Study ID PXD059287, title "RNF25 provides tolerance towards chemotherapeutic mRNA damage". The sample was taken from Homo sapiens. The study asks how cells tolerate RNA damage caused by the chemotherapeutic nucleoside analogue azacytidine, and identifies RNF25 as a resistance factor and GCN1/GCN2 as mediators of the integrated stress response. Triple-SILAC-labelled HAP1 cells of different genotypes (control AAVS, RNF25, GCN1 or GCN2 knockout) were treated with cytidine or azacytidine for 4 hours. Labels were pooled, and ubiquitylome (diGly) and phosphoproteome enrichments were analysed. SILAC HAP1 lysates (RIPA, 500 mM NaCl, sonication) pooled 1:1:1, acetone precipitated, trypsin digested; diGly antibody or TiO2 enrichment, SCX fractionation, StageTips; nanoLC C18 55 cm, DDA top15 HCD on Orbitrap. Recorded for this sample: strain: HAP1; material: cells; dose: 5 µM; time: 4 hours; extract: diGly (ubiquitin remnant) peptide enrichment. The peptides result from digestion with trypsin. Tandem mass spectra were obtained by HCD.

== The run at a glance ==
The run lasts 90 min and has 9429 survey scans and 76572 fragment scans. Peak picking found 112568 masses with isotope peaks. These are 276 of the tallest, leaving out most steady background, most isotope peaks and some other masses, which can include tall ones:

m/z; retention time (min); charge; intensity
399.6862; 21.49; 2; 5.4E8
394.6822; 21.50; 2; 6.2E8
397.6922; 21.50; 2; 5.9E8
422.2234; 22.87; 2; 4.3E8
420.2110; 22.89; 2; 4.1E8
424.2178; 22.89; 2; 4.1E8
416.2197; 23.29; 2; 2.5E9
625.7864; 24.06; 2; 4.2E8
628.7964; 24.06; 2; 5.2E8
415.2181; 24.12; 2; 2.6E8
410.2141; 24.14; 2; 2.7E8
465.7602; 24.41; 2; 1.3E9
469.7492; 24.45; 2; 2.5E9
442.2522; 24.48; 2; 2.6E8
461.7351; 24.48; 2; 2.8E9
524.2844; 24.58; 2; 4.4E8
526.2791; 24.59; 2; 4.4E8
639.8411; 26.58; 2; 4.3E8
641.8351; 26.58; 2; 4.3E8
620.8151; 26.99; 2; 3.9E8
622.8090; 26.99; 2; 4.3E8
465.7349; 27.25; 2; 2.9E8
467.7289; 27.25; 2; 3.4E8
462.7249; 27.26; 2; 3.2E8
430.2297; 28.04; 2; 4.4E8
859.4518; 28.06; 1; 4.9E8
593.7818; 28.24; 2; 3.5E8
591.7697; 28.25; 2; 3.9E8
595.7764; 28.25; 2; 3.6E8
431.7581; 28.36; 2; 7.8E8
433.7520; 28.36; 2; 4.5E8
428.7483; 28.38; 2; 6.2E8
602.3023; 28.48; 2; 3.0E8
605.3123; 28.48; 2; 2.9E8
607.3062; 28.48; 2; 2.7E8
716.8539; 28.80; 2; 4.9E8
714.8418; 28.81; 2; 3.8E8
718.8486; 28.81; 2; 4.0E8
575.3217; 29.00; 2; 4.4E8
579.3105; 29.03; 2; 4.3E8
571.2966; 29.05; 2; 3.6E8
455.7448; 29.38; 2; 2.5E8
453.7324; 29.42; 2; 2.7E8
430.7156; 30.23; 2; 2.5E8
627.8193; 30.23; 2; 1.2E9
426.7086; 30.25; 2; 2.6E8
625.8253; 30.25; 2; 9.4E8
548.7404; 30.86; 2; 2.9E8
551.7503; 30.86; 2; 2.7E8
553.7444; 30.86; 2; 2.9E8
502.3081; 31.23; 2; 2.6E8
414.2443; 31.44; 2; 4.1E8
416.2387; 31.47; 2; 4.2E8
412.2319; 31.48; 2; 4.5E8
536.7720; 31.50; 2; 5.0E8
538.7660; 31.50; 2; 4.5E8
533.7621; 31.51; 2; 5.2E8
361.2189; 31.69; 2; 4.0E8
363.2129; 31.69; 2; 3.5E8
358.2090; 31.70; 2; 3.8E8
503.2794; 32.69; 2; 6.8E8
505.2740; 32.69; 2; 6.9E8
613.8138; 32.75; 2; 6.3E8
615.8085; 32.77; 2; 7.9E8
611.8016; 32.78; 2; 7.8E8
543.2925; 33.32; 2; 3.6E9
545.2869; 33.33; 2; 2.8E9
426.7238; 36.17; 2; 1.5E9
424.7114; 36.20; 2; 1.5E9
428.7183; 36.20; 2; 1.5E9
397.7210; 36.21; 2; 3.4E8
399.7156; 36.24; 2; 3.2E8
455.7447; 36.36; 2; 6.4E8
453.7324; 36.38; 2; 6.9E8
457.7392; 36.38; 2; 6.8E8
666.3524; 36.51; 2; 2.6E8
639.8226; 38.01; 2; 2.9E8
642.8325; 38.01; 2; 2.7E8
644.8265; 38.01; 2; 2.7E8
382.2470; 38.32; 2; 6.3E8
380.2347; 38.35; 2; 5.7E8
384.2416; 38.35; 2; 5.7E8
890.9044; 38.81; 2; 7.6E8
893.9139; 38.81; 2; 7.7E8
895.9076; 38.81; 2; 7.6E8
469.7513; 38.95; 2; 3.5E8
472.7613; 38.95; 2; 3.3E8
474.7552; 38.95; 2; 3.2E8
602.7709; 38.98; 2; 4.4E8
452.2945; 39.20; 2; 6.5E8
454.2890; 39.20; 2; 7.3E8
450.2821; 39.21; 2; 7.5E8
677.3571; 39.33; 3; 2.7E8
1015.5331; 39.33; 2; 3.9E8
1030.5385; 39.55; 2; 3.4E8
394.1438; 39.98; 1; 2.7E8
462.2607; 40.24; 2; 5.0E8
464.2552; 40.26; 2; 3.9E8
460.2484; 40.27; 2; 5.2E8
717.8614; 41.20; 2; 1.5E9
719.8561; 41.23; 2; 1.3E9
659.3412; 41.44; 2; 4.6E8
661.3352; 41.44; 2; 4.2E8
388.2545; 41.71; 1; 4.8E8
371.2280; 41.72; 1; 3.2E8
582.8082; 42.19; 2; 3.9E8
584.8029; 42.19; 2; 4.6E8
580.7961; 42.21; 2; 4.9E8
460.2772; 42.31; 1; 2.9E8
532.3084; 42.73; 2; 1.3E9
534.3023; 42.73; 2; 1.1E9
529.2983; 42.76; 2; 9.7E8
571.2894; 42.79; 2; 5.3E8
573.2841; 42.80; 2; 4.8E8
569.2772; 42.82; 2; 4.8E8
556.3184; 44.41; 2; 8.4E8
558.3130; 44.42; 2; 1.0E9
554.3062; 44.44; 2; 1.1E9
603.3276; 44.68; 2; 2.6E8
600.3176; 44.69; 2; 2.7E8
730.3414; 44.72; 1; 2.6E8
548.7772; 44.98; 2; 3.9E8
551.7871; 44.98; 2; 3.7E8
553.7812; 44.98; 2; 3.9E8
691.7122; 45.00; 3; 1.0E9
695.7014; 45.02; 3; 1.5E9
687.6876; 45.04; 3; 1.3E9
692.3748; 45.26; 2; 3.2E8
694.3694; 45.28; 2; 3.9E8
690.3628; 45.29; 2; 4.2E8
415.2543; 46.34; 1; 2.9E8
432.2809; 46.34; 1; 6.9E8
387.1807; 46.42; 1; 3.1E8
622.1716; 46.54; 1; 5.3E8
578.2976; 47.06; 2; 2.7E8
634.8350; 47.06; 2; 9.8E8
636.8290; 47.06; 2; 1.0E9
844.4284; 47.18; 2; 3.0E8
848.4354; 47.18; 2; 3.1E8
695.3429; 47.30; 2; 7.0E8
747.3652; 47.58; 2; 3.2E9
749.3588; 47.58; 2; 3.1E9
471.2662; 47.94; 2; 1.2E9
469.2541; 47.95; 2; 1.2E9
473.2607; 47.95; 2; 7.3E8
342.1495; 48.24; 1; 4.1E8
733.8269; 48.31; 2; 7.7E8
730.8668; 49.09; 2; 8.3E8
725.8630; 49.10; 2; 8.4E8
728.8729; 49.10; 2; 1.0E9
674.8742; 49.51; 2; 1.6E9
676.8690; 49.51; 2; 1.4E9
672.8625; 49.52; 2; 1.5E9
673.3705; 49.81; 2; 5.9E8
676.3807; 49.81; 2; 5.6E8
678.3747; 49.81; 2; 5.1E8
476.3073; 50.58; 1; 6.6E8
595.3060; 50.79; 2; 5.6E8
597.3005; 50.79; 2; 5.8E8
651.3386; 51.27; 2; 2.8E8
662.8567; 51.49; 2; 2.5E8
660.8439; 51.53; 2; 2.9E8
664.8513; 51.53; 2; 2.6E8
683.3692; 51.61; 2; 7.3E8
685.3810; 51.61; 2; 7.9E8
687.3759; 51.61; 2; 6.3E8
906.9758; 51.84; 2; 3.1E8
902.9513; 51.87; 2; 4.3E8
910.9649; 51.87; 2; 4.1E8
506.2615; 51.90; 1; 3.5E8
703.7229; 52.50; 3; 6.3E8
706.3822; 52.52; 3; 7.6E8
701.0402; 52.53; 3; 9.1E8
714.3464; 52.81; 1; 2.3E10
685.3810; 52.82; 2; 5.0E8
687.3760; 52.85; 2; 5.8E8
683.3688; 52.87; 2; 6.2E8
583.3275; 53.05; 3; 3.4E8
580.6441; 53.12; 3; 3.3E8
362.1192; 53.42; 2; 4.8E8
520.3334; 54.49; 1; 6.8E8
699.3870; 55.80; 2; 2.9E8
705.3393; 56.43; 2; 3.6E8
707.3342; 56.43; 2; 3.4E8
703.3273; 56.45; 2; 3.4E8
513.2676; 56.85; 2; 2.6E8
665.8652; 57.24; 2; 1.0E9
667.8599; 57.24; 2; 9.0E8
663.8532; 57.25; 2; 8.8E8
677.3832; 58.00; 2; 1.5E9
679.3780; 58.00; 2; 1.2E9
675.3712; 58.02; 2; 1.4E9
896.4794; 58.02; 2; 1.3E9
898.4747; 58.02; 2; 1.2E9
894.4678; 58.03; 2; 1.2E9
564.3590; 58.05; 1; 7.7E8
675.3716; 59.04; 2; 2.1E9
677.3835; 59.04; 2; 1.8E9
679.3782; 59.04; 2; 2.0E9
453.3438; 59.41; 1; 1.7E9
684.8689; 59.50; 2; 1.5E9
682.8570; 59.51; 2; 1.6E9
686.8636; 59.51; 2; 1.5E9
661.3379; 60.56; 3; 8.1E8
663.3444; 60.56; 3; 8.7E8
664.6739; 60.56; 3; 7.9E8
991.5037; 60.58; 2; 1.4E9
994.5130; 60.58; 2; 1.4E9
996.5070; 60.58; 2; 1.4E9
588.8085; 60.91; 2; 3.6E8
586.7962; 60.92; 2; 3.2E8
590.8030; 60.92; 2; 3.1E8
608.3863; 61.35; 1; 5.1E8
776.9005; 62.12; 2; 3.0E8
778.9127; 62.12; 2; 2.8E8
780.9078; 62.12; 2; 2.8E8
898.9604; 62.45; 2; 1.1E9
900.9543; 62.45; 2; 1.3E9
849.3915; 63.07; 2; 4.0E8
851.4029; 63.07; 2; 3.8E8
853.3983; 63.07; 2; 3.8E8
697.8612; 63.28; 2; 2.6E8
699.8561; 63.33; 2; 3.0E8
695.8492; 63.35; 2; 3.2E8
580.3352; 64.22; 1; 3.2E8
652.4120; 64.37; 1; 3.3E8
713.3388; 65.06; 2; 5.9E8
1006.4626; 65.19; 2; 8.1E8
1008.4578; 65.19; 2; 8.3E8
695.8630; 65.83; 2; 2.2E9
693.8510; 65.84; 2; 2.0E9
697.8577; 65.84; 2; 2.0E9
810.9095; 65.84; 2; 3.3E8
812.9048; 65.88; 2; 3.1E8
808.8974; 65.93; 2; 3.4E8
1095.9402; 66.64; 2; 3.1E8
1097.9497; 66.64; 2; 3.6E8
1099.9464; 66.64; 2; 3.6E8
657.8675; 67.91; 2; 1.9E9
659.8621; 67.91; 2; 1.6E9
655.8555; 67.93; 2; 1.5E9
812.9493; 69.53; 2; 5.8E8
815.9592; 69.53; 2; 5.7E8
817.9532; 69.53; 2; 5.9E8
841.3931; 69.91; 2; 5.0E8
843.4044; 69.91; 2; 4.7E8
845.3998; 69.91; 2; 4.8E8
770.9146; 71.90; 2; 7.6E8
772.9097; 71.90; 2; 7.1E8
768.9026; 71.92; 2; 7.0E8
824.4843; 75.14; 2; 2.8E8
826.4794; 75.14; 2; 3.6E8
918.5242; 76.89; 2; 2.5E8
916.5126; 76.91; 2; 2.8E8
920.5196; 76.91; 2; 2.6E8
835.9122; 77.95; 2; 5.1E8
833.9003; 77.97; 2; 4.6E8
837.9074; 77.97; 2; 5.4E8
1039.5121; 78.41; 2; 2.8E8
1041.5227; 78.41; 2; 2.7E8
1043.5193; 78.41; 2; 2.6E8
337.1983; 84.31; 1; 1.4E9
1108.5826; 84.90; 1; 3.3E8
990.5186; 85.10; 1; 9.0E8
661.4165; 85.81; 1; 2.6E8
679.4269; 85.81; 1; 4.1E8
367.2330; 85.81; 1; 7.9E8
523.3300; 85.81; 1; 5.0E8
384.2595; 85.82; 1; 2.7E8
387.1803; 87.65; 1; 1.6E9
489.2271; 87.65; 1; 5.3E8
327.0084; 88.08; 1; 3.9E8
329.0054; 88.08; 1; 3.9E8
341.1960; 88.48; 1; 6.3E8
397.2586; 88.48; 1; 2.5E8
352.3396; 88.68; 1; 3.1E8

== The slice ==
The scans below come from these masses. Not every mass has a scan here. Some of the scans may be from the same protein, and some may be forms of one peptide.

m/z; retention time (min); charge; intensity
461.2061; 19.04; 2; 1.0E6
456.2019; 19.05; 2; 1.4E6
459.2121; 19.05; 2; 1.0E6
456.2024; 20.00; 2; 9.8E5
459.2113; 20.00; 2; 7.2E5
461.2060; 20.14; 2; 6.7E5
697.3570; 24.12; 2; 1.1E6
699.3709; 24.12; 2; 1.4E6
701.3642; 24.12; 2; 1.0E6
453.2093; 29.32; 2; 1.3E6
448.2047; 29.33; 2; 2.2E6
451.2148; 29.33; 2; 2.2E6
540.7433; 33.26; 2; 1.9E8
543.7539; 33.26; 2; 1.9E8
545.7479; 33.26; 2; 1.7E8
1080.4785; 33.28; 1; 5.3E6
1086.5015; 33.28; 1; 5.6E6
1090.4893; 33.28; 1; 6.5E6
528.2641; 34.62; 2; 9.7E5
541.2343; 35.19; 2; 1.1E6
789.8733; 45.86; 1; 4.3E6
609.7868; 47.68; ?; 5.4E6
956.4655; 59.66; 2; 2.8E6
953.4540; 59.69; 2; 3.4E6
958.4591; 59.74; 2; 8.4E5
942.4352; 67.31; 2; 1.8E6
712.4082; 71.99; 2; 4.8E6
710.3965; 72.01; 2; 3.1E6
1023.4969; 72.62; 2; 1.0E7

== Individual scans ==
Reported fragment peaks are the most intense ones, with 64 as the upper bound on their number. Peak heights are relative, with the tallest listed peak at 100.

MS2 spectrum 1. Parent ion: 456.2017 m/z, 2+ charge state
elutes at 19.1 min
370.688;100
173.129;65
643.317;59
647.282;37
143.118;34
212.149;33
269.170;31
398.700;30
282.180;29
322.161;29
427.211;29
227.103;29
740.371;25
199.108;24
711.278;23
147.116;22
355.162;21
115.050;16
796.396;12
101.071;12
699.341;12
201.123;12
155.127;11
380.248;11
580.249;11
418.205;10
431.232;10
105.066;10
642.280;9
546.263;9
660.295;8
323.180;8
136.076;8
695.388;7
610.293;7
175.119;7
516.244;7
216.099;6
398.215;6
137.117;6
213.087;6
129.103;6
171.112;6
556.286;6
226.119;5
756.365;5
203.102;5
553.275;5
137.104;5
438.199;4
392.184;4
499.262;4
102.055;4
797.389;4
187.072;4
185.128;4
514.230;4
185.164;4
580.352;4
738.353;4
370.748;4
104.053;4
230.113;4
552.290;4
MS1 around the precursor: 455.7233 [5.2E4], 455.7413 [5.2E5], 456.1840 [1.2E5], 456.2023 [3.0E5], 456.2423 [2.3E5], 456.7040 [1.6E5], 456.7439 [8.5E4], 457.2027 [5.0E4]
Identified fragments:
Imm-E: 102.055
Imm-M: 104.053
a2: 173.129
y1: 175.119
b2: 201.123
y4-CH4SO: 516.244
y4: 580.249
y5-CH4SO: 647.282
y5: 711.278
Putative peptide: TVMEEM[+15.9949]R (0.90)

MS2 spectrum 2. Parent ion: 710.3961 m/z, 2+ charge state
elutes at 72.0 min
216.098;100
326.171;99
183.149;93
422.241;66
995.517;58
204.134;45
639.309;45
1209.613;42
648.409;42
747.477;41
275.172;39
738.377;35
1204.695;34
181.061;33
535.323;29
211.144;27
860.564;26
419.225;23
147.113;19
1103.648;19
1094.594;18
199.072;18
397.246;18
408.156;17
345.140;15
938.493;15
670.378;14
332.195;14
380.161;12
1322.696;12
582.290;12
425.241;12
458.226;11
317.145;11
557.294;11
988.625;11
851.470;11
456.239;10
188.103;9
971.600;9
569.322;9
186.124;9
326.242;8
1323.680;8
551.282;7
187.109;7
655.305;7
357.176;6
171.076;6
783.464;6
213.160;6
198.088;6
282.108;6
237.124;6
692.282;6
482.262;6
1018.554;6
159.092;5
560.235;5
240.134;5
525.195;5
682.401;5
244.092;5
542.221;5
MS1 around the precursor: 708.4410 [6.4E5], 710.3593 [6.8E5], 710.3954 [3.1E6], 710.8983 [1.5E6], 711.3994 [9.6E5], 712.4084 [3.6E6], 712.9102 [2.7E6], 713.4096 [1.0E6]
Identified fragments:
y1: 147.113
y2-H2O: 186.124
y2-NH3: 187.109
a2: 188.103
b2-H2O: 198.088
b2-NH3: 199.072
y2: 204.134
int. LV: 213.160
b2: 216.098
int. DQ: 244.092
y3: 275.172
b3: 317.145
int. LVL: 326.242
int. IFA: 332.195
int. QTD: 345.140
int. DQL: 357.176
y4: 422.241
int. TDQL: 458.226
y5: 535.323
b5-H2O: 542.221
b5: 560.235
y6: 648.409
b6-H2O: 655.305
y7: 747.477
y8: 860.564
y9-NH3: 971.600
y9: 988.625
y10: 1103.648
y11: 1204.695
Putative peptide: SQTDQLVLIFAGK (0.99)

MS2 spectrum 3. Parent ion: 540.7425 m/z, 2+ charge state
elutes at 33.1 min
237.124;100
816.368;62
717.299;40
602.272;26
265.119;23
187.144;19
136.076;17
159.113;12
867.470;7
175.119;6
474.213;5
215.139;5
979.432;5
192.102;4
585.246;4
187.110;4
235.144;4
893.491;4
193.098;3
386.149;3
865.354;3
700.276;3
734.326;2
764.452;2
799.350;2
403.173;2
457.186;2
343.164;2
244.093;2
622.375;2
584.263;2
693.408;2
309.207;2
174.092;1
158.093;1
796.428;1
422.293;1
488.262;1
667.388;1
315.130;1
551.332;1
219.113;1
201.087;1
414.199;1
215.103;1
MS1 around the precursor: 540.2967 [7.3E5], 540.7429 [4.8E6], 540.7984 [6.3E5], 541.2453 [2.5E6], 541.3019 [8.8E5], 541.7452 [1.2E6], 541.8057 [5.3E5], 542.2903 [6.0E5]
Identified fragments:
Imm-Y: 136.076
y1-NH3: 158.093
y1: 175.119
int. VD-CO: 187.110
int. VD: 215.103
a2: 237.124
int. DQ: 244.093
b2: 265.119
int. DQA: 315.130
int. VDQ: 343.164
y2-NH3: 386.149
y2: 403.173
int. VDQA: 414.199
y3-NH3: 457.186
y3: 474.213
y4-H2O: 584.263
y4-NH3: 585.246
y4: 602.272
y5-NH3: 700.276
y5: 717.299
y6: 816.368
y7: 979.432
Putative peptide: TYVDQAC[+125.0477]R (0.90)

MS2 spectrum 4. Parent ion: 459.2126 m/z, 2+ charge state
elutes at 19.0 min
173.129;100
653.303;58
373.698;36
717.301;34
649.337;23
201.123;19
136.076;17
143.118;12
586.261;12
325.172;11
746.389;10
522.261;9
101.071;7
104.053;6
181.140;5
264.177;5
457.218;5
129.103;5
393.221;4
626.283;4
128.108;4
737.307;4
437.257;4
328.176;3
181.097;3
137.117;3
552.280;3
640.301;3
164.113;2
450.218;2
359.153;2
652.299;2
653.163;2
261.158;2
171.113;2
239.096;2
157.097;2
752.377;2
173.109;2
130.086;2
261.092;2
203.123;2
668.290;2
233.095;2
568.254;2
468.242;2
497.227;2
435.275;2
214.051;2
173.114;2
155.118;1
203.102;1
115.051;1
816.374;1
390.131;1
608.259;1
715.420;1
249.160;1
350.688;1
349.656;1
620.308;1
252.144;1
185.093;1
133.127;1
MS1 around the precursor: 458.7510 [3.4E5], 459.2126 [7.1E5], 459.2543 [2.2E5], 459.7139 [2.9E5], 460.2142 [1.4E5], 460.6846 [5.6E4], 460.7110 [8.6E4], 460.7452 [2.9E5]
Relative to scan 1, this peptide measures about 6.02 Da heavier. The peaks in common include scan 1's b2. Moved by the same mass: scan 1's y1 to 181.140, y4 to 586.261, y5 to 717.301.
Identified fragments:
Imm-M: 104.053
y1-NH3: 164.113
a2: 173.129
y1: 181.140
b2: 201.123
int. ME-CO: 233.095
int. ME: 261.092
y2-CH4SO: 264.177
y2: 328.176
y5++: 359.153
int. MEE: 390.131
y3-CH4SO: 393.221
y3: 457.218
y4-CH4SO: 522.261
y4-H2O: 568.254
y4: 586.261
y5-CH4SO: 653.303
y5: 717.301
y6-CH4SO: 752.377
y6: 816.374
Putative peptide: TVMEEM[+15.9949]R[+6.0201] (0.99)

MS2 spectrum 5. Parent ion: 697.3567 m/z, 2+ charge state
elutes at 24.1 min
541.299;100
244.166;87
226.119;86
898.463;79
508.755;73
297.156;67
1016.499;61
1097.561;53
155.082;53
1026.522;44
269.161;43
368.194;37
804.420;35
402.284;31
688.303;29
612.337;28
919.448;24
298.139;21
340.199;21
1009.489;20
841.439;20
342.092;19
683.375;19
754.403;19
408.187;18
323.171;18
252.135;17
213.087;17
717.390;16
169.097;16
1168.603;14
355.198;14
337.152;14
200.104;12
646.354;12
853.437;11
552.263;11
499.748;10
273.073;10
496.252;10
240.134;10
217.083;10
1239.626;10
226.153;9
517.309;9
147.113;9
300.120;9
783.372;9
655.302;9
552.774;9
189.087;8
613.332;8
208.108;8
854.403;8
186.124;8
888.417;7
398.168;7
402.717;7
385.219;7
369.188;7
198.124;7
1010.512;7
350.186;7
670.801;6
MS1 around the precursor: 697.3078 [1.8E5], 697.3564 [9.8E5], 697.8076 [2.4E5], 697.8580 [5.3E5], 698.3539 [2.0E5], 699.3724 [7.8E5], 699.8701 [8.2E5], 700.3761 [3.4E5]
Identified fragments:
y1: 147.113
b2: 155.082
int. PA: 169.097
a3: 198.124
int. AQ: 200.104
b3-H2O: 208.108
b3: 226.119
y2-H2O: 226.153
int. PAA: 240.134
y2: 244.166
a4: 269.161
b4: 297.156
int. PAE: 298.139
a5: 340.199
b5-H2O: 350.186
y3-H2O: 355.198
b5: 368.194
b6: 496.252
y5: 541.299
y6: 612.337
y7: 683.375
y8: 754.403
y9: 841.439
y10: 898.463
y11-NH3: 1009.489
y11: 1026.522
y12: 1097.561
y13: 1168.603
y14: 1239.626
Putative peptide: GPAAAQGSAAAPAEPK (0.99)

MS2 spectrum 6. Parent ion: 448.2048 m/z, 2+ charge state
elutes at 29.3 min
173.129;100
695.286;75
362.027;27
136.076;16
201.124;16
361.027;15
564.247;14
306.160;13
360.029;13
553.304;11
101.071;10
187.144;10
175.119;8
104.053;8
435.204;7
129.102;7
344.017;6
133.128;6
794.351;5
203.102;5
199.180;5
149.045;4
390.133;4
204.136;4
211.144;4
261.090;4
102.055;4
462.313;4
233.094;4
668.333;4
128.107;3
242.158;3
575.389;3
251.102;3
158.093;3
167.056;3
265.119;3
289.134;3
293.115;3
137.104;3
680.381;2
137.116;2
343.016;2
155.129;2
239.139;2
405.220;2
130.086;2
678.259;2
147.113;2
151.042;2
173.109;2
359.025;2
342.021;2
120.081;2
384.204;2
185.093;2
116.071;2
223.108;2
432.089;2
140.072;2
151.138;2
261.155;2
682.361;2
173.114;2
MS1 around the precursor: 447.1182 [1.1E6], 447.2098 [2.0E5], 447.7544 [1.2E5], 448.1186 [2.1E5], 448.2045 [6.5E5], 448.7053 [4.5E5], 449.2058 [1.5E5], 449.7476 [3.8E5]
Against scan 1, this peptide measures about 15.99 Da lighter. The peaks in common include that scan's b2 and y1. Moved by the same mass: scan 1's y4 to 564.247, y5 to 695.286.
Identified fragments:
Imm-E: 102.055
Imm-M: 104.053
y1-NH3: 158.093
a2: 173.129
y1: 175.119
b2: 201.124
int. ME-CO: 233.094
int. ME: 261.090
y2-NH3: 289.134
y2: 306.160
int. MEE: 390.133
y3: 435.204
y4: 564.247
y5-NH3: 678.259
y5: 695.286
y6: 794.351
Putative peptide: TVMEEMR (0.99)

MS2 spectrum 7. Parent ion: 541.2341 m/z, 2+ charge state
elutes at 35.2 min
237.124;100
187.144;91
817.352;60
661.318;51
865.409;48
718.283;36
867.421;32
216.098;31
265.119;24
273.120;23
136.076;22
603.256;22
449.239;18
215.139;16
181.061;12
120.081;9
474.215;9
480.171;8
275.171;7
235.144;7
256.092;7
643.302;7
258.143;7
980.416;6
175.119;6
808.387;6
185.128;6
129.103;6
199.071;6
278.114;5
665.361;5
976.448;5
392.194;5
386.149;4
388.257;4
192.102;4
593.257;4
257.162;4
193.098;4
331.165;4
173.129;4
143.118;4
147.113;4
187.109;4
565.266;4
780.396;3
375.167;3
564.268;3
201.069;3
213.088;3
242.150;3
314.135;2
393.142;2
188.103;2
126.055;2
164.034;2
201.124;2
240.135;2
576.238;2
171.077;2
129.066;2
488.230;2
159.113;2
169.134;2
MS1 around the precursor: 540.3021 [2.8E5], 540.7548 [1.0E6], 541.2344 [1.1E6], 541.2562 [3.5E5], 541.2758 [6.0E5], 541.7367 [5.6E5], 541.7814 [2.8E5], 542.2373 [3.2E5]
Compared with scan 3, this peptide measures about 0.98 Da heavier. Recurring here: scan 3's b2, y1 and y3. Moved by the same mass: that scan's y4 to 603.256, y5 to 718.283, y6 to 817.352, y7 to 980.416.
Identified fragments:
Imm-Y: 136.076
y1: 175.119
a2: 237.124
b2: 265.119
y2-NH3: 386.149
y3: 474.215
y4: 603.256
y5: 718.283
y6: 817.352
y7: 980.416
Putative peptide: TYVDQ[+0.9840]AC[+125.0477]R (0.90)

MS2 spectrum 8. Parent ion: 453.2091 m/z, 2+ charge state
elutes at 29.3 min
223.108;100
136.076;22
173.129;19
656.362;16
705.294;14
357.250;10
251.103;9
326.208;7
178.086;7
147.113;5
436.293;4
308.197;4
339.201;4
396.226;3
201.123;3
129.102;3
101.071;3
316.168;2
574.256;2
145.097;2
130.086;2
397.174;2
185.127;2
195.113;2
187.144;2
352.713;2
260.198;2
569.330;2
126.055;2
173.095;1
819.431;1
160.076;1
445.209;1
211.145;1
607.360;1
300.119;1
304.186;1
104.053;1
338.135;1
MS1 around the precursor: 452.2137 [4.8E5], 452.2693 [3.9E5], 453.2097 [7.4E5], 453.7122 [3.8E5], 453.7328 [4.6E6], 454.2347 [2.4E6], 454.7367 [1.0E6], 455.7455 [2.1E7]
Against scan 6, this peptide measures about 10.01 Da heavier. Shared peaks include scan 6's b2. Moved by the same mass: that scan's y1 to 185.127, y2 to 316.168, y3 to 445.209, y4 to 574.256, y5 to 705.294.
Identified fragments:
Imm-M: 104.053
a2: 173.129
y1: 185.127
b2: 201.123
y2: 316.168
y3: 445.209
y4: 574.256
y5: 705.294
Putative peptide: TVMEEMR[+10.0083] (0.85)

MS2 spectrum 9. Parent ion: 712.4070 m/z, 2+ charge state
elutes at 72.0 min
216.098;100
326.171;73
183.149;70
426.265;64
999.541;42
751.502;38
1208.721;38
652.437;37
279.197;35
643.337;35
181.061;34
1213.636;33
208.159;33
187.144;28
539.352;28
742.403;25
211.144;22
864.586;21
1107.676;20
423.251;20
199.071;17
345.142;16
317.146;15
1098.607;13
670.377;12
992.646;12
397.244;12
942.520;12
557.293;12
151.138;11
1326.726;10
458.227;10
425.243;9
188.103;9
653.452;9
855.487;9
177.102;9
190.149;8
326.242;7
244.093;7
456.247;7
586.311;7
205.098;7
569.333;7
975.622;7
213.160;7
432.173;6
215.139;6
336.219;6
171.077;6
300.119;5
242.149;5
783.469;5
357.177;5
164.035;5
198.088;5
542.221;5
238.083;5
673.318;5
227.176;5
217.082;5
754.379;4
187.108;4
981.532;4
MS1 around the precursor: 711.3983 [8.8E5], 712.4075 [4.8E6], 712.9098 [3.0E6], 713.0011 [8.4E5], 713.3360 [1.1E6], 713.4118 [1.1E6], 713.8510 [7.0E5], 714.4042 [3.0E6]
Compared with scan 2, this peptide measures about 4.02 Da heavier. The peaks in common include scan 2's b2 and b3. Shifted by that mass: that scan's y1 to 151.138, y2 to 208.159, y3 to 279.197, y4 to 426.265, y5 to 539.352.
Identified fragments:
y1: 151.138
a2: 188.103
y2-H2O: 190.149
b2-H2O: 198.088
b2-NH3: 199.071
y2: 208.159
int. LV: 213.160
b2: 216.098
int. TD: 217.082
int. LI: 227.176
int. QL: 242.149
int. DQ: 244.093
y3: 279.197
b3-NH3: 300.119
b3: 317.146
int. LVL: 326.242
int. QTD: 345.142
int. DQL: 357.177
y4: 426.265
b4: 432.173
int. DQLV: 456.247
int. TDQL: 458.227
y5: 539.352
b5-H2O: 542.221
y6: 652.437
b6: 673.318
y7: 751.502
b7-H2O: 754.379
y8: 864.586
y9-NH3: 975.622
b9-NH3: 981.532
y9: 992.646
y10: 1107.676
y11: 1208.721
Putative peptide: SQTDQLVLIFAGK[+4.0251] (0.99)

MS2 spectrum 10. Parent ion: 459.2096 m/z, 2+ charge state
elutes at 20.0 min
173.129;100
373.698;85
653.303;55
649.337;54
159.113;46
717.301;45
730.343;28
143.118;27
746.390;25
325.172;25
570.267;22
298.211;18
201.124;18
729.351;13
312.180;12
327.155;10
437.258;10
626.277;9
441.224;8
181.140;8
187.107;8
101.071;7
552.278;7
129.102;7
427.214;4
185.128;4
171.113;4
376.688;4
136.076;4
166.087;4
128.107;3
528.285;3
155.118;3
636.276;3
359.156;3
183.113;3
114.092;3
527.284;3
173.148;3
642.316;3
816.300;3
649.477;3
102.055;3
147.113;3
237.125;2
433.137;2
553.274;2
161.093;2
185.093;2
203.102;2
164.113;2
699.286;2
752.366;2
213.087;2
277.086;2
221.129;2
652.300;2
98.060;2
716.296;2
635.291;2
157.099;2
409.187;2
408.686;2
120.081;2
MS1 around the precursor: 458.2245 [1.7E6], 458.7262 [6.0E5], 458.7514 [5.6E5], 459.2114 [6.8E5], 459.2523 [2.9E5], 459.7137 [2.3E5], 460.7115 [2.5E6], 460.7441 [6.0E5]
Same precursor as scan 4. A modification may sit on another residue here, which would move the fragments between the two sites. Recurring here: scan 4's b2, y1, y5 and y5++.
Identified fragments:
Imm-E: 102.055
y1-NH3: 164.113
a2: 173.129
y1: 181.140
b2-H2O: 183.113
b2: 201.124
y2: 312.180
y5-CH4SO++: 327.155
y5++: 359.156
y6-CH4SO++: 376.688
y6++: 408.686
y6++ 13C: 409.187
parent-CH4SO++: 427.214
y3: 441.224
y4: 570.267
y5-CH4SO: 653.303
y5-H2O: 699.286
y5: 717.301
Putative peptide: TVM[+15.9949]EEMR[+6.0201] (0.99)

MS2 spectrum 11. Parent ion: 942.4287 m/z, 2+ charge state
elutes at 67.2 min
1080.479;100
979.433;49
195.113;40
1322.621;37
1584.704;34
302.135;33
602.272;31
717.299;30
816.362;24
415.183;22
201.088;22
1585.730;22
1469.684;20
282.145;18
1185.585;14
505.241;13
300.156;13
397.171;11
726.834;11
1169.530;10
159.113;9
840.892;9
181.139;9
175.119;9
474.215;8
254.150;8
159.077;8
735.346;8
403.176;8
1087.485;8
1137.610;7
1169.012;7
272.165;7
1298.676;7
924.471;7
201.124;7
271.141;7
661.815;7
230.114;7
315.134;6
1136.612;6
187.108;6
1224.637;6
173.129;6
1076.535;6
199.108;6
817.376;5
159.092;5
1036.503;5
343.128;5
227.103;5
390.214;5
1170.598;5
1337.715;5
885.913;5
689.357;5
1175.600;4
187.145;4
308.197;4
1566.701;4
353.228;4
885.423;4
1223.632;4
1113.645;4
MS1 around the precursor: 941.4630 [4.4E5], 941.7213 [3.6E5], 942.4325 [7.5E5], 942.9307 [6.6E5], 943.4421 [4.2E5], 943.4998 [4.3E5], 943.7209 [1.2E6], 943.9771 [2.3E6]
Against scan 3, this peptide measures about 803.37 Da heavier. Recurring here: scan 3's y1, y2, y3, y4, y5, y6 and y7.
Identified fragments:
int. SV-CO: 159.113
y1: 175.119
int. SV: 187.108
b2: 201.088
b3-H2O: 282.145
b3: 300.156
int. SVD: 302.135
int. FK[+114.0429]: 390.214
b4-H2O: 397.171
y2: 403.176
b4: 415.183
y3: 474.215
int. DFK[+114.0429]: 505.241
y4: 602.272
y9++: 661.815
y5: 717.299
y10-NH3++: 726.834
y10++: 735.346
y6: 816.362
y13++: 885.913
y7: 979.433
y8: 1080.479
y9: 1322.621
y10: 1469.684
y11-H2O: 1566.701
y11: 1584.704
Putative peptide: [+42.0106]-ASVDFK[+114.0429]TYVDQAC[+125.0477]R (0.90)

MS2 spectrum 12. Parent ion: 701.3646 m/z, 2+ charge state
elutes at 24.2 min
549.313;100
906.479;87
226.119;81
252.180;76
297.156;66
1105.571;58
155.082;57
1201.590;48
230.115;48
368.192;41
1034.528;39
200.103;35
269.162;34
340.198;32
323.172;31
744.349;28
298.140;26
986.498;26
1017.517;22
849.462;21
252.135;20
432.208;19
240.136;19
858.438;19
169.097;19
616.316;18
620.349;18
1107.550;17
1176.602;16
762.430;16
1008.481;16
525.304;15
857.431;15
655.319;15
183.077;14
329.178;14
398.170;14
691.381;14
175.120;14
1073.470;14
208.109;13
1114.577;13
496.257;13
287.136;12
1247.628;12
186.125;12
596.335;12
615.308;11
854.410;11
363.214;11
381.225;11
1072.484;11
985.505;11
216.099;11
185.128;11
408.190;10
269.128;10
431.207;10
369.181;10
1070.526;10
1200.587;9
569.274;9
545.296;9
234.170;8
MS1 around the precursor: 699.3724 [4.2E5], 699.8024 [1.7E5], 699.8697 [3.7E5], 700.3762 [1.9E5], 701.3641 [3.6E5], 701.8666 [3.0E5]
Compared with scan 5, this peptide measures about 8.02 Da heavier. Shared peaks include that scan's b2, b3, b4, b5 and b6. Moved by the same mass: scan 5's y2 to 252.180, y5 to 549.313, y6 to 620.349, y7 to 691.381, y8 to 762.430.
Identified fragments:
b2: 155.082
int. PA: 169.097
int. AQ: 200.103
b3-H2O: 208.109
int. GSA: 216.099
b3: 226.119
int. SAA: 230.115
y2-H2O: 234.170
int. PAA: 240.136
y2: 252.180
a4: 269.162
int. GSAA: 287.136
b4: 297.156
int. PAE: 298.140
a5: 340.198
y3-H2O: 363.214
b5: 368.192
y3: 381.225
b6: 496.257
y5: 549.313
y6: 620.349
y7: 691.381
y8: 762.430
y9: 849.462
y10: 906.479
y11-NH3: 1017.517
y11: 1034.528
y12: 1105.571
y13: 1176.602
Putative peptide: GPAAAQGSAAAPAEPK[+8.0142] (0.99)

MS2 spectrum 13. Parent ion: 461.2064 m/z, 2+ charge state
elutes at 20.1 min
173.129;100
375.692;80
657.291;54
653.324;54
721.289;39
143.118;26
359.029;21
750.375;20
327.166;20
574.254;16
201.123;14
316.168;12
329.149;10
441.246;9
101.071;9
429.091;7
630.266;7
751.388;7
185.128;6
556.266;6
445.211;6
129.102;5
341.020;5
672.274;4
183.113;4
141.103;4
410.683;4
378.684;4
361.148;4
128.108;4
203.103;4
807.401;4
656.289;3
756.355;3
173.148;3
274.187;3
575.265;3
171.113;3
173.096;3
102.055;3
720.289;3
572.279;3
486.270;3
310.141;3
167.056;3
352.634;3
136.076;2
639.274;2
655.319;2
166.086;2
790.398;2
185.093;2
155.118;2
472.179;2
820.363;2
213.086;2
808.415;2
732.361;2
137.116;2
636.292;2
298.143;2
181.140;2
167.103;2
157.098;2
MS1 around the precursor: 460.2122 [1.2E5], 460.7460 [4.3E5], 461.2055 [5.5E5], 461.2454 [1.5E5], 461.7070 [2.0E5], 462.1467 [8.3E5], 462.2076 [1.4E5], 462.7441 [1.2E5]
Relative to scan 1, the neutral mass is about 10.01 Da heavier. Recurring here: scan 1's b2. Shifted by that mass: scan 1's y1 to 185.128, y5 to 721.289.
Identified fragments:
Imm-E: 102.055
a2: 173.129
b2-H2O: 183.113
y1: 185.128
b2: 201.123
y2: 316.168
y5-CH4SO++: 329.149
y5-NH3++: 352.634
y5++: 361.148
y6-CH4SO++: 378.684
y6++: 410.683
y3: 445.211
y4: 574.254
y5-CH4SO: 657.291
y5: 721.289
y6-CH4SO: 756.355
y6: 820.363
Putative peptide: TVM[+15.9949]EEMR[+10.0083] (0.99)

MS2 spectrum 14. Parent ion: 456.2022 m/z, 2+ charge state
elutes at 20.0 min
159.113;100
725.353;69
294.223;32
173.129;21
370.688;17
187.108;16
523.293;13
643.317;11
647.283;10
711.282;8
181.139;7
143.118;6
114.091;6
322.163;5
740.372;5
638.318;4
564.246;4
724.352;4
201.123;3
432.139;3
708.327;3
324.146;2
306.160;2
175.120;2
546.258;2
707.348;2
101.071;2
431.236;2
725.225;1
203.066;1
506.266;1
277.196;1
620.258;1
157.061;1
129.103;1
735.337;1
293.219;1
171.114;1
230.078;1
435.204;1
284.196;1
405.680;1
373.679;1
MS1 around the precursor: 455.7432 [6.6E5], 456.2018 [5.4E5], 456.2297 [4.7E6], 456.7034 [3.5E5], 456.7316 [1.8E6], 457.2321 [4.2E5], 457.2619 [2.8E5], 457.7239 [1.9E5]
The same precursor as scan 1. A modification may sit on another residue here, which would move the fragments between the two sites. Recurring here: that scan's b2, y1 and y5.
Identified fragments:
a2: 173.129
y1: 175.120
b2: 201.123
y2: 306.160
y6-CH4SO++: 373.679
y6++: 405.680
y3: 435.204
y4: 564.246
y5-CH4SO: 647.283
y5: 711.282
Putative peptide: TVM[+15.9949]EEMR (0.90)

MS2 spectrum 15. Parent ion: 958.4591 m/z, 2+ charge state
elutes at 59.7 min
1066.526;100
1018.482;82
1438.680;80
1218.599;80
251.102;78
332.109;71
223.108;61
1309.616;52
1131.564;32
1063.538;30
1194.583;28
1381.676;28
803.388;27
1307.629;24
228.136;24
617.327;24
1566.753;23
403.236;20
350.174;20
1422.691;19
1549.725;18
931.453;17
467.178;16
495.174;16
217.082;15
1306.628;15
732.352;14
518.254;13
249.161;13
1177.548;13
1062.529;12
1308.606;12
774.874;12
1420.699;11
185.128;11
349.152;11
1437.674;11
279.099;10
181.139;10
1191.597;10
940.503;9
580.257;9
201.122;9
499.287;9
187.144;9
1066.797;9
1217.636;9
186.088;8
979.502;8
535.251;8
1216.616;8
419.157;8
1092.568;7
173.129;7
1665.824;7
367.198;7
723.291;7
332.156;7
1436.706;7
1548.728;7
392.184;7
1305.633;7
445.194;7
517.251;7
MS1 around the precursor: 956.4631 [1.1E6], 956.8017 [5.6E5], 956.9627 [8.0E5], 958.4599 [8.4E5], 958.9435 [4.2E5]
Identified fragments:
int. SL-CO: 173.129
y1: 185.128
int. QG: 186.088
int. SL: 201.122
a2: 223.108
int. VQ: 228.136
b2: 251.102
b3-H2O: 332.156
int. QGY: 349.152
b3: 350.174
y3: 403.236
b5-H2O: 517.251
y4: 518.254
b5: 535.251
y5: 617.327
y6: 732.352
y14-H2O++: 774.874
y7: 803.388
y8: 931.453
y9: 1018.482
y10: 1131.564
y11: 1218.599
y12: 1381.676
y13-H2O: 1420.699
y13: 1438.680
y14-H2O: 1548.728
y14-NH3: 1549.725
y14: 1566.753
y15: 1665.824
Putative peptide: SYVQGYSLSQADVDAFR[+10.0083] (0.99)

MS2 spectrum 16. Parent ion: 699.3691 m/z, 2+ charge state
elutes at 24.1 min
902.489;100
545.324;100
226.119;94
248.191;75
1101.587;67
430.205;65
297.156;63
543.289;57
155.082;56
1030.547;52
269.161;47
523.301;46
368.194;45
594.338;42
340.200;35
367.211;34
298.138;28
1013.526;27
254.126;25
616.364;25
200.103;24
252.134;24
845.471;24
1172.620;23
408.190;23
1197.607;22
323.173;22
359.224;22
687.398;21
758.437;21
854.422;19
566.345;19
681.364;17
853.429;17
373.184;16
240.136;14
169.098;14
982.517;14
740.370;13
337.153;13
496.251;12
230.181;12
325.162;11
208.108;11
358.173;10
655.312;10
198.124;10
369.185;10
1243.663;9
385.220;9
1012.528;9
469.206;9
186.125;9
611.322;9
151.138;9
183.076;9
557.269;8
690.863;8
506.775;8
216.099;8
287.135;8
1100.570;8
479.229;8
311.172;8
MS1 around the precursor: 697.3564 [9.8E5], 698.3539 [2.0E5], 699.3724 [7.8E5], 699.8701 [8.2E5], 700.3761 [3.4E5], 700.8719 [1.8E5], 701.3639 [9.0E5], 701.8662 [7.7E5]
Relative to scan 5, this peptide measures about 4.02 Da heavier. Shared peaks include that scan's b2, b3, b4, b5 and b6. Moved by the same mass: scan 5's y1 to 151.138, y2 to 248.191, y5 to 545.324, y6 to 616.364, y7 to 687.398.
Identified fragments:
y1: 151.138
b2: 155.082
int. PA: 169.098
a3: 198.124
int. AQ: 200.103
b3-H2O: 208.108
int. GSA: 216.099
b3: 226.119
y2-H2O: 230.181
int. PAA: 240.136
y2: 248.191
a4: 269.161
int. GSAA: 287.135
b4: 297.156
int. PAE: 298.138
int. PAAA: 311.172
a5: 340.200
y3-H2O: 359.224
b5: 368.194
b6-NH3: 479.229
b6: 496.251
y11-H2O++: 506.775
y5: 545.324
y6: 616.364
y7: 687.398
parent-NH3++: 690.863
y8: 758.437
y9: 845.471
y10: 902.489
y11-H2O: 1012.528
y11-NH3: 1013.526
y11: 1030.547
y12: 1101.587
y13: 1172.620
y14: 1243.663
Putative peptide: GPAAAQGSAAAPAEPK[+4.0251] (0.99)

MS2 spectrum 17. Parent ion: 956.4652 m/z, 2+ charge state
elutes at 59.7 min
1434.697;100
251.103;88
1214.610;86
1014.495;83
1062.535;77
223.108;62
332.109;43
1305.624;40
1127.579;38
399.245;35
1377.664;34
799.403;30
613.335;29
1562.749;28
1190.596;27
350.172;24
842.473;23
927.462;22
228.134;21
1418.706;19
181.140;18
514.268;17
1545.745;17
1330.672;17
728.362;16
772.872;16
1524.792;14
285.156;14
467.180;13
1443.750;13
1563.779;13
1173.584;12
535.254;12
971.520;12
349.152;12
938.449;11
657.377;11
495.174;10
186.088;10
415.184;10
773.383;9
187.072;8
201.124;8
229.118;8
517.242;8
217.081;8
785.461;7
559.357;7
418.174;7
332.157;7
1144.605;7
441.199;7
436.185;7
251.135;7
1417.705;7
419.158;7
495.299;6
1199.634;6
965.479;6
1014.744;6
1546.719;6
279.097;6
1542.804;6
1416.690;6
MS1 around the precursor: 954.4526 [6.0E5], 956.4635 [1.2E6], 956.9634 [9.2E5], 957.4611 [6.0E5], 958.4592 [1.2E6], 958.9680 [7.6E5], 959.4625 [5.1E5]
Compared with scan 15, the neutral mass is about 3.99 Da lighter. The peaks in common include that scan's b2, b3 and b5. Shifted by that mass: scan 15's y1 to 181.140, y3 to 399.245, y4 to 514.268, y5 to 613.335, y6 to 728.362.
Identified fragments:
y1: 181.140
int. QG: 186.088
int. AD: 187.072
int. SL: 201.124
a2: 223.108
int. VQ: 228.134
b2: 251.103
int. VQG: 285.156
b3-H2O: 332.157
int. QGY: 349.152
b3: 350.172
y3: 399.245
int. QGYS: 436.185
y4: 514.268
b5-H2O: 517.242
b5: 535.254
y5: 613.335
y6: 728.362
y14-H2O++: 772.872
y7: 799.403
y8: 927.462
y9: 1014.495
y10: 1127.579
y11: 1214.610
y12: 1377.664
y13-H2O: 1416.690
y13-H2O 13C: 1417.705
y13: 1434.697
y14-NH3: 1545.745
y14: 1562.749
Putative peptide: SYVQGYSLSQADVDAFR[+6.0201] (0.99)

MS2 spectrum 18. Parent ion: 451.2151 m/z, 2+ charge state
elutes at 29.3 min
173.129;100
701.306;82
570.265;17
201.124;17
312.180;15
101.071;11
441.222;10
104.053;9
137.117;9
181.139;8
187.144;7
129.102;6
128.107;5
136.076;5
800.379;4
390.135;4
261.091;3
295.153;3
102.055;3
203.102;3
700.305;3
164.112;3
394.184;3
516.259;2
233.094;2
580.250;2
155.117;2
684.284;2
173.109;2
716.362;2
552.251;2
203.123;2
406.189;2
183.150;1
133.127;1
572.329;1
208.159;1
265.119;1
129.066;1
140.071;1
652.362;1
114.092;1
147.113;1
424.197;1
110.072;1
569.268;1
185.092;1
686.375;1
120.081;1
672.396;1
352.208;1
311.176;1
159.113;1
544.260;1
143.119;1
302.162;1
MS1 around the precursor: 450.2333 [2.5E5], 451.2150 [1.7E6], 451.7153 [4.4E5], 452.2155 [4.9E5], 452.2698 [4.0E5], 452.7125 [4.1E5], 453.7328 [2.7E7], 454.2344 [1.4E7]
Compared with scan 6, the neutral mass is about 6.02 Da heavier. The peaks in common include that scan's b2. Moved by the same mass: that scan's y1 to 181.139, y2 to 312.180, y3 to 441.222, y4 to 570.265, y5 to 701.306.
Identified fragments:
Imm-E: 102.055
Imm-M: 104.053
y1-NH3: 164.112
a2: 173.129
y1: 181.139
b2: 201.124
int. ME-CO: 233.094
int. ME: 261.091
y2-NH3: 295.153
y2: 312.180
int. MEE: 390.135
y3-NH3: 424.197
y3: 441.222
y4-H2O: 552.251
y4: 570.265
y5-NH3: 684.284
y5: 701.306
y6: 800.379
Putative peptide: TVMEEMR[+6.0201] (0.99)

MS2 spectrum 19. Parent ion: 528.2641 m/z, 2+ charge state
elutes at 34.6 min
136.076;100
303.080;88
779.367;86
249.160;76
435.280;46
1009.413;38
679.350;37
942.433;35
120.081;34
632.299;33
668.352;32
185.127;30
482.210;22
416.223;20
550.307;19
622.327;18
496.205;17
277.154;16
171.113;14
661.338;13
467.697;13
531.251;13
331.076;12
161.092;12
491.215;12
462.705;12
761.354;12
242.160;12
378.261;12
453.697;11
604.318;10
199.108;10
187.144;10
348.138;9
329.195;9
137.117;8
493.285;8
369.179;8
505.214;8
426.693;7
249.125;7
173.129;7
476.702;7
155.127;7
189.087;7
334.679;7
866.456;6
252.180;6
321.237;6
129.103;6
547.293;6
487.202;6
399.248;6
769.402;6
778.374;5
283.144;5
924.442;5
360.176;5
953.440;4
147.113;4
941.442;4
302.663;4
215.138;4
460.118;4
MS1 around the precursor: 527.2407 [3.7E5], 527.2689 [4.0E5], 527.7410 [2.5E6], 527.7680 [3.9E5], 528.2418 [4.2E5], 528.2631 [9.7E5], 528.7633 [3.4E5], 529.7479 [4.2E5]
Identified fragments:
Imm-F: 120.081
Imm-Y: 136.076
y1-H2O: 137.117
y1: 155.127
y2: 242.160
int. FT: 249.125
a2: 249.160
b2: 277.154
y3: 329.195
y4: 416.223
y5: 531.251
y6: 632.299
y7-H2O: 761.354
y7: 779.367
y8: 942.433
Putative peptide: IYFTDSSSK[+8.0142] (0.99)

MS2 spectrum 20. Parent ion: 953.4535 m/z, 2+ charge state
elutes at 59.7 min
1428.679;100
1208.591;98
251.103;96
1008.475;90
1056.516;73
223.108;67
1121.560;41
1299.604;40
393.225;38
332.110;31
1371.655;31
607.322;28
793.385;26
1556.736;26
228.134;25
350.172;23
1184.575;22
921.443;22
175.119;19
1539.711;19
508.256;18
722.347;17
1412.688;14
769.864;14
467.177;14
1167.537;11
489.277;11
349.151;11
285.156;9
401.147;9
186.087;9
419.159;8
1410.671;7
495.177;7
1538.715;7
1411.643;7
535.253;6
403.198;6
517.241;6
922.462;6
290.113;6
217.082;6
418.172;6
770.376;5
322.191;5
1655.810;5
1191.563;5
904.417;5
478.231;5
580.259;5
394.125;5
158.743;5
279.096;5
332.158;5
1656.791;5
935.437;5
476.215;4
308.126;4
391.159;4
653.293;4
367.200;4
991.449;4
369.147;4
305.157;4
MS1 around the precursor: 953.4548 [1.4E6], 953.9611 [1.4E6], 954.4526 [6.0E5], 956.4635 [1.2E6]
Against scan 17, the neutral mass is about 6.02 Da lighter. Shared peaks include that scan's b2, b3 and b5. Shifted by that mass: scan 17's y1 to 175.119, y3 to 393.225, y4 to 508.256, y5 to 607.322, y6 to 722.347.
Identified fragments:
y1: 175.119
int. QG: 186.087
a2: 223.108
int. VQ: 228.134
b2: 251.103
int. VQG: 285.156
int. GYS-H2O: 290.113
int. GYS: 308.126
y2: 322.191
b3-H2O: 332.158
int. QGY: 349.151
b3: 350.172
y3: 393.225
b4: 478.231
y4: 508.256
b5-H2O: 517.241
b5: 535.253
y5: 607.322
y6: 722.347
y14-H2O++: 769.864
y7: 793.385
y8-NH3: 904.417
y8: 921.443
y9-NH3: 991.449
y9: 1008.475
y10: 1121.560
b11-NH3: 1167.537
y11-NH3: 1191.563
y11: 1208.591
y12: 1371.655
y13-H2O: 1410.671
y13-NH3: 1411.643
y13: 1428.679
y14-H2O: 1538.715
y14-NH3: 1539.711
y14: 1556.736
y15: 1655.810
Putative peptide: SYVQGYSLSQADVDAFR (0.99)

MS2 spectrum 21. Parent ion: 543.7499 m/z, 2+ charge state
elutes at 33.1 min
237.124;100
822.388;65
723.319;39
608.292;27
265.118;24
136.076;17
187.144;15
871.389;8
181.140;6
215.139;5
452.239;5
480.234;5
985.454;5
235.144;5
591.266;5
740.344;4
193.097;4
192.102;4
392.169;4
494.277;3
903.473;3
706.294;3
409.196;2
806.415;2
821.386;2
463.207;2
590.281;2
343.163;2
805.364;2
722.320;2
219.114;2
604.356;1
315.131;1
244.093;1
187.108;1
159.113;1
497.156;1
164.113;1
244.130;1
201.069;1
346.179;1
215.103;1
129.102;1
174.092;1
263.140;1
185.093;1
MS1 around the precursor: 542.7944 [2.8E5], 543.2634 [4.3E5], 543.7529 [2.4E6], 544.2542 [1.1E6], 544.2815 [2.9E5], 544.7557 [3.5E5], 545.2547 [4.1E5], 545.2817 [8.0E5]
Relative to scan 3, the neutral mass is about 6.01 Da heavier. The peaks in common include that scan's b2. Shifted by that mass: scan 3's y1 to 181.140, y2 to 409.196, y3 to 480.234, y4 to 608.292, y5 to 723.319.
Identified fragments:
Imm-Y: 136.076
y1-NH3: 164.113
y1: 181.140
int. VD-CO: 187.108
int. VD: 215.103
int. YV-CO: 235.144
a2: 237.124
int. DQ: 244.093
int. YV: 263.140
b2: 265.118
int. DQA: 315.131
int. VDQ: 343.163
b3-H2O: 346.179
y2-NH3: 392.169
y2: 409.196
y3-NH3: 463.207
y3: 480.234
y4-H2O: 590.281
y4-NH3: 591.266
y4: 608.292
y5-NH3: 706.294
y5: 723.319
y6-NH3: 805.364
y6: 822.388
y7: 985.454
Putative peptide: TYVDQAC[+125.0477]R[+6.0201] (0.90)

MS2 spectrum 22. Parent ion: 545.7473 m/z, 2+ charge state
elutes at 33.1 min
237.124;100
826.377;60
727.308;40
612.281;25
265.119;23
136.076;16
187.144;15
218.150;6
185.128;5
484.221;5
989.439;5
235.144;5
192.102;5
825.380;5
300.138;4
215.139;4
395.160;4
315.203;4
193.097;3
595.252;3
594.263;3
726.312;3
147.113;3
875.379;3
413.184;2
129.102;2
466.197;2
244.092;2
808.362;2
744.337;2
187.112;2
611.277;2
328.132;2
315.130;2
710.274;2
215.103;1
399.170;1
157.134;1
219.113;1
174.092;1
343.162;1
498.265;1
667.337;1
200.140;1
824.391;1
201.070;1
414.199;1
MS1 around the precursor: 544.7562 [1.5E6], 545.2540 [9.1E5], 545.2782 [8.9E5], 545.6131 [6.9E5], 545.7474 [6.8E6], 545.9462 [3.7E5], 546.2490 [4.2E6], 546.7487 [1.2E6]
Against scan 3, this peptide measures about 10.01 Da heavier. Shared peaks include scan 3's b2. Moved by the same mass: that scan's y1 to 185.128, y2 to 413.184, y3 to 484.221, y4 to 612.281, y5 to 727.308.
Identified fragments:
Imm-Y: 136.076
y1: 185.128
int. VD: 215.103
a2: 237.124
int. DQ: 244.092
b2: 265.119
int. DQA: 315.130
int. VDQ: 343.162
y2: 413.184
int. VDQA: 414.199
y3: 484.221
y4-NH3: 595.252
y4: 612.281
y5-NH3: 710.274
y5: 727.308
y6-H2O: 808.362
y6: 826.377
y7: 989.439
Putative peptide: TYVDQAC[+125.0477]R[+10.0083] (0.90)

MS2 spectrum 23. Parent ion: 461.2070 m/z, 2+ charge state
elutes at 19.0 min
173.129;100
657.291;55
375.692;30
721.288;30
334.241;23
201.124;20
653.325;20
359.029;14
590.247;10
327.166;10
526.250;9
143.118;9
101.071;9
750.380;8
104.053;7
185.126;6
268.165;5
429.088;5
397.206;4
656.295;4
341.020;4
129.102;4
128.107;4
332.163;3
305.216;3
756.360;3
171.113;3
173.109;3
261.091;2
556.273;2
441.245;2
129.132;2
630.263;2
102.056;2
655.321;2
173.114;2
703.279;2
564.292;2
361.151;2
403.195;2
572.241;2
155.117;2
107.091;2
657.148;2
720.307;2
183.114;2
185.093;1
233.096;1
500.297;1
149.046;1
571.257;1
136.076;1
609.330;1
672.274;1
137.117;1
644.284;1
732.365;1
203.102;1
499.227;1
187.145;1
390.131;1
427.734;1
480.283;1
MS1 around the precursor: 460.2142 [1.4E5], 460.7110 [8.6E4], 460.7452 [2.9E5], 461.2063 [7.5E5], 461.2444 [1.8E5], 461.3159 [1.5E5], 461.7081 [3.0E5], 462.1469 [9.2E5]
The same precursor as scan 13. A modification may sit on another residue here, which would move the fragments between the two sites. The peaks in common include that scan's b2, y1, y5 and y5++.
Identified fragments:
Imm-E: 102.056
Imm-M: 104.053
a2: 173.129
b2-H2O: 183.114
y1: 185.126
b2: 201.124
y2-CH4SO: 268.165
b3: 332.163
y5++: 361.151
int. MEE: 390.131
y3-CH4SO: 397.206
y4-CH4SO: 526.250
b5-H2O: 572.241
b5: 590.247
y5-CH4SO: 657.291
y5-H2O: 703.279
y5: 721.288
y6-CH4SO: 756.360
Putative peptide: TVMEEM[+15.9949]R[+10.0083] (0.95)

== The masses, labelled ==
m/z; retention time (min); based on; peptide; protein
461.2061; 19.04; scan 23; TVMEEM[+15.9949]R[+10.0083]; CARS1 (or a close relative)
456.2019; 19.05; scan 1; TVMEEM[+15.9949]R; CARS1 (or a close relative)
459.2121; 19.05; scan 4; TVMEEM[+15.9949]R[+6.0201]; CARS1 (or a close relative)
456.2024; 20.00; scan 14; TVM[+15.9949]EEMR; CARS1 (or a close relative)
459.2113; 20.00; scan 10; TVM[+15.9949]EEMR[+6.0201]; CARS1 (or a close relative)
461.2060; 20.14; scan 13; TVM[+15.9949]EEMR[+10.0083]; CARS1 (or a close relative)
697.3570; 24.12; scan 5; GPAAAQGSAAAPAEPK; UBQLN2
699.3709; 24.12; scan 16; GPAAAQGSAAAPAEPK[+4.0251]; UBQLN2
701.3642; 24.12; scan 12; GPAAAQGSAAAPAEPK[+8.0142]; UBQLN2
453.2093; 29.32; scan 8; TVMEEMR[+10.0083]; CARS1 (or a close relative)
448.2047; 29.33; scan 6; TVMEEMR; CARS1 (or a close relative)
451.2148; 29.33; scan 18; TVMEEMR[+6.0201]; CARS1 (or a close relative)
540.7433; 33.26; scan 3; TYVDQAC[+125.0477]R; NXT1 (or a close relative)
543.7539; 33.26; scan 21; TYVDQAC[+125.0477]R[+6.0201]; NXT1 (or a close relative)
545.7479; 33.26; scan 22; TYVDQAC[+125.0477]R[+10.0083]; NXT1 (or a close relative)
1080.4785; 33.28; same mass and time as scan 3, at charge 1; TYVDQAC[+125.0477]R; NXT1 (or a close relative)
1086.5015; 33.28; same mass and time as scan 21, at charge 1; TYVDQAC[+125.0477]R[+6.0201]; NXT1 (or a close relative)
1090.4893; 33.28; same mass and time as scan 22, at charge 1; TYVDQAC[+125.0477]R[+10.0083]; NXT1 (or a close relative)
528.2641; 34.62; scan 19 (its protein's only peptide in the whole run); IYFTDSSSK[+8.0142]; APMAP (rests on one peptide)
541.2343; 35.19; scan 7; TYVDQ[+0.9840]AC[+125.0477]R; NXT1 (or a close relative)
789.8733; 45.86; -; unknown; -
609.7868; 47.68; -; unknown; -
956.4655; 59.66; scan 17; SYVQGYSLSQADVDAFR[+6.0201]; CARS1
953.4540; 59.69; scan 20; SYVQGYSLSQADVDAFR; CARS1
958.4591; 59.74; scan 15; SYVQGYSLSQADVDAFR[+10.0083]; CARS1
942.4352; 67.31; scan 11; [+42.0106]-ASVDFK[+114.0429]TYVDQAC[+125.0477]R; NXT1
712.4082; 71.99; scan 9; SQTDQLVLIFAGK[+4.0251]; UBQLN2
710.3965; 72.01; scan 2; SQTDQLVLIFAGK; UBQLN2
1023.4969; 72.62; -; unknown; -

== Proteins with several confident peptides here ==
- Scans 1, 4, 6, 8, 10, 13, 14, 15, 17, 18, 20 and 23: 2 peptides of Isoform 3 of Cysteine--tRNA ligase, cytoplasmic (CARS1, P49589-3). These scans cover residues 36-52 and 596-602 of its 831 residues. 1 of the peptides could also come from a close relative.
- Scans 2, 5, 9, 12 and 16: 2 peptides of Ubiquilin-2 (UBQLN2, Q9UHD9). These scans cover residues 16-31 and 67-79 of its 624 residues.
- Scans 3, 7, 11, 21 and 22: 2 peptides of NTF2-related export protein 1 (NXT1, Q9UKK6). These scans cover residues 2-15 of its 140 residues. 1 of the peptides could also come from a close relative.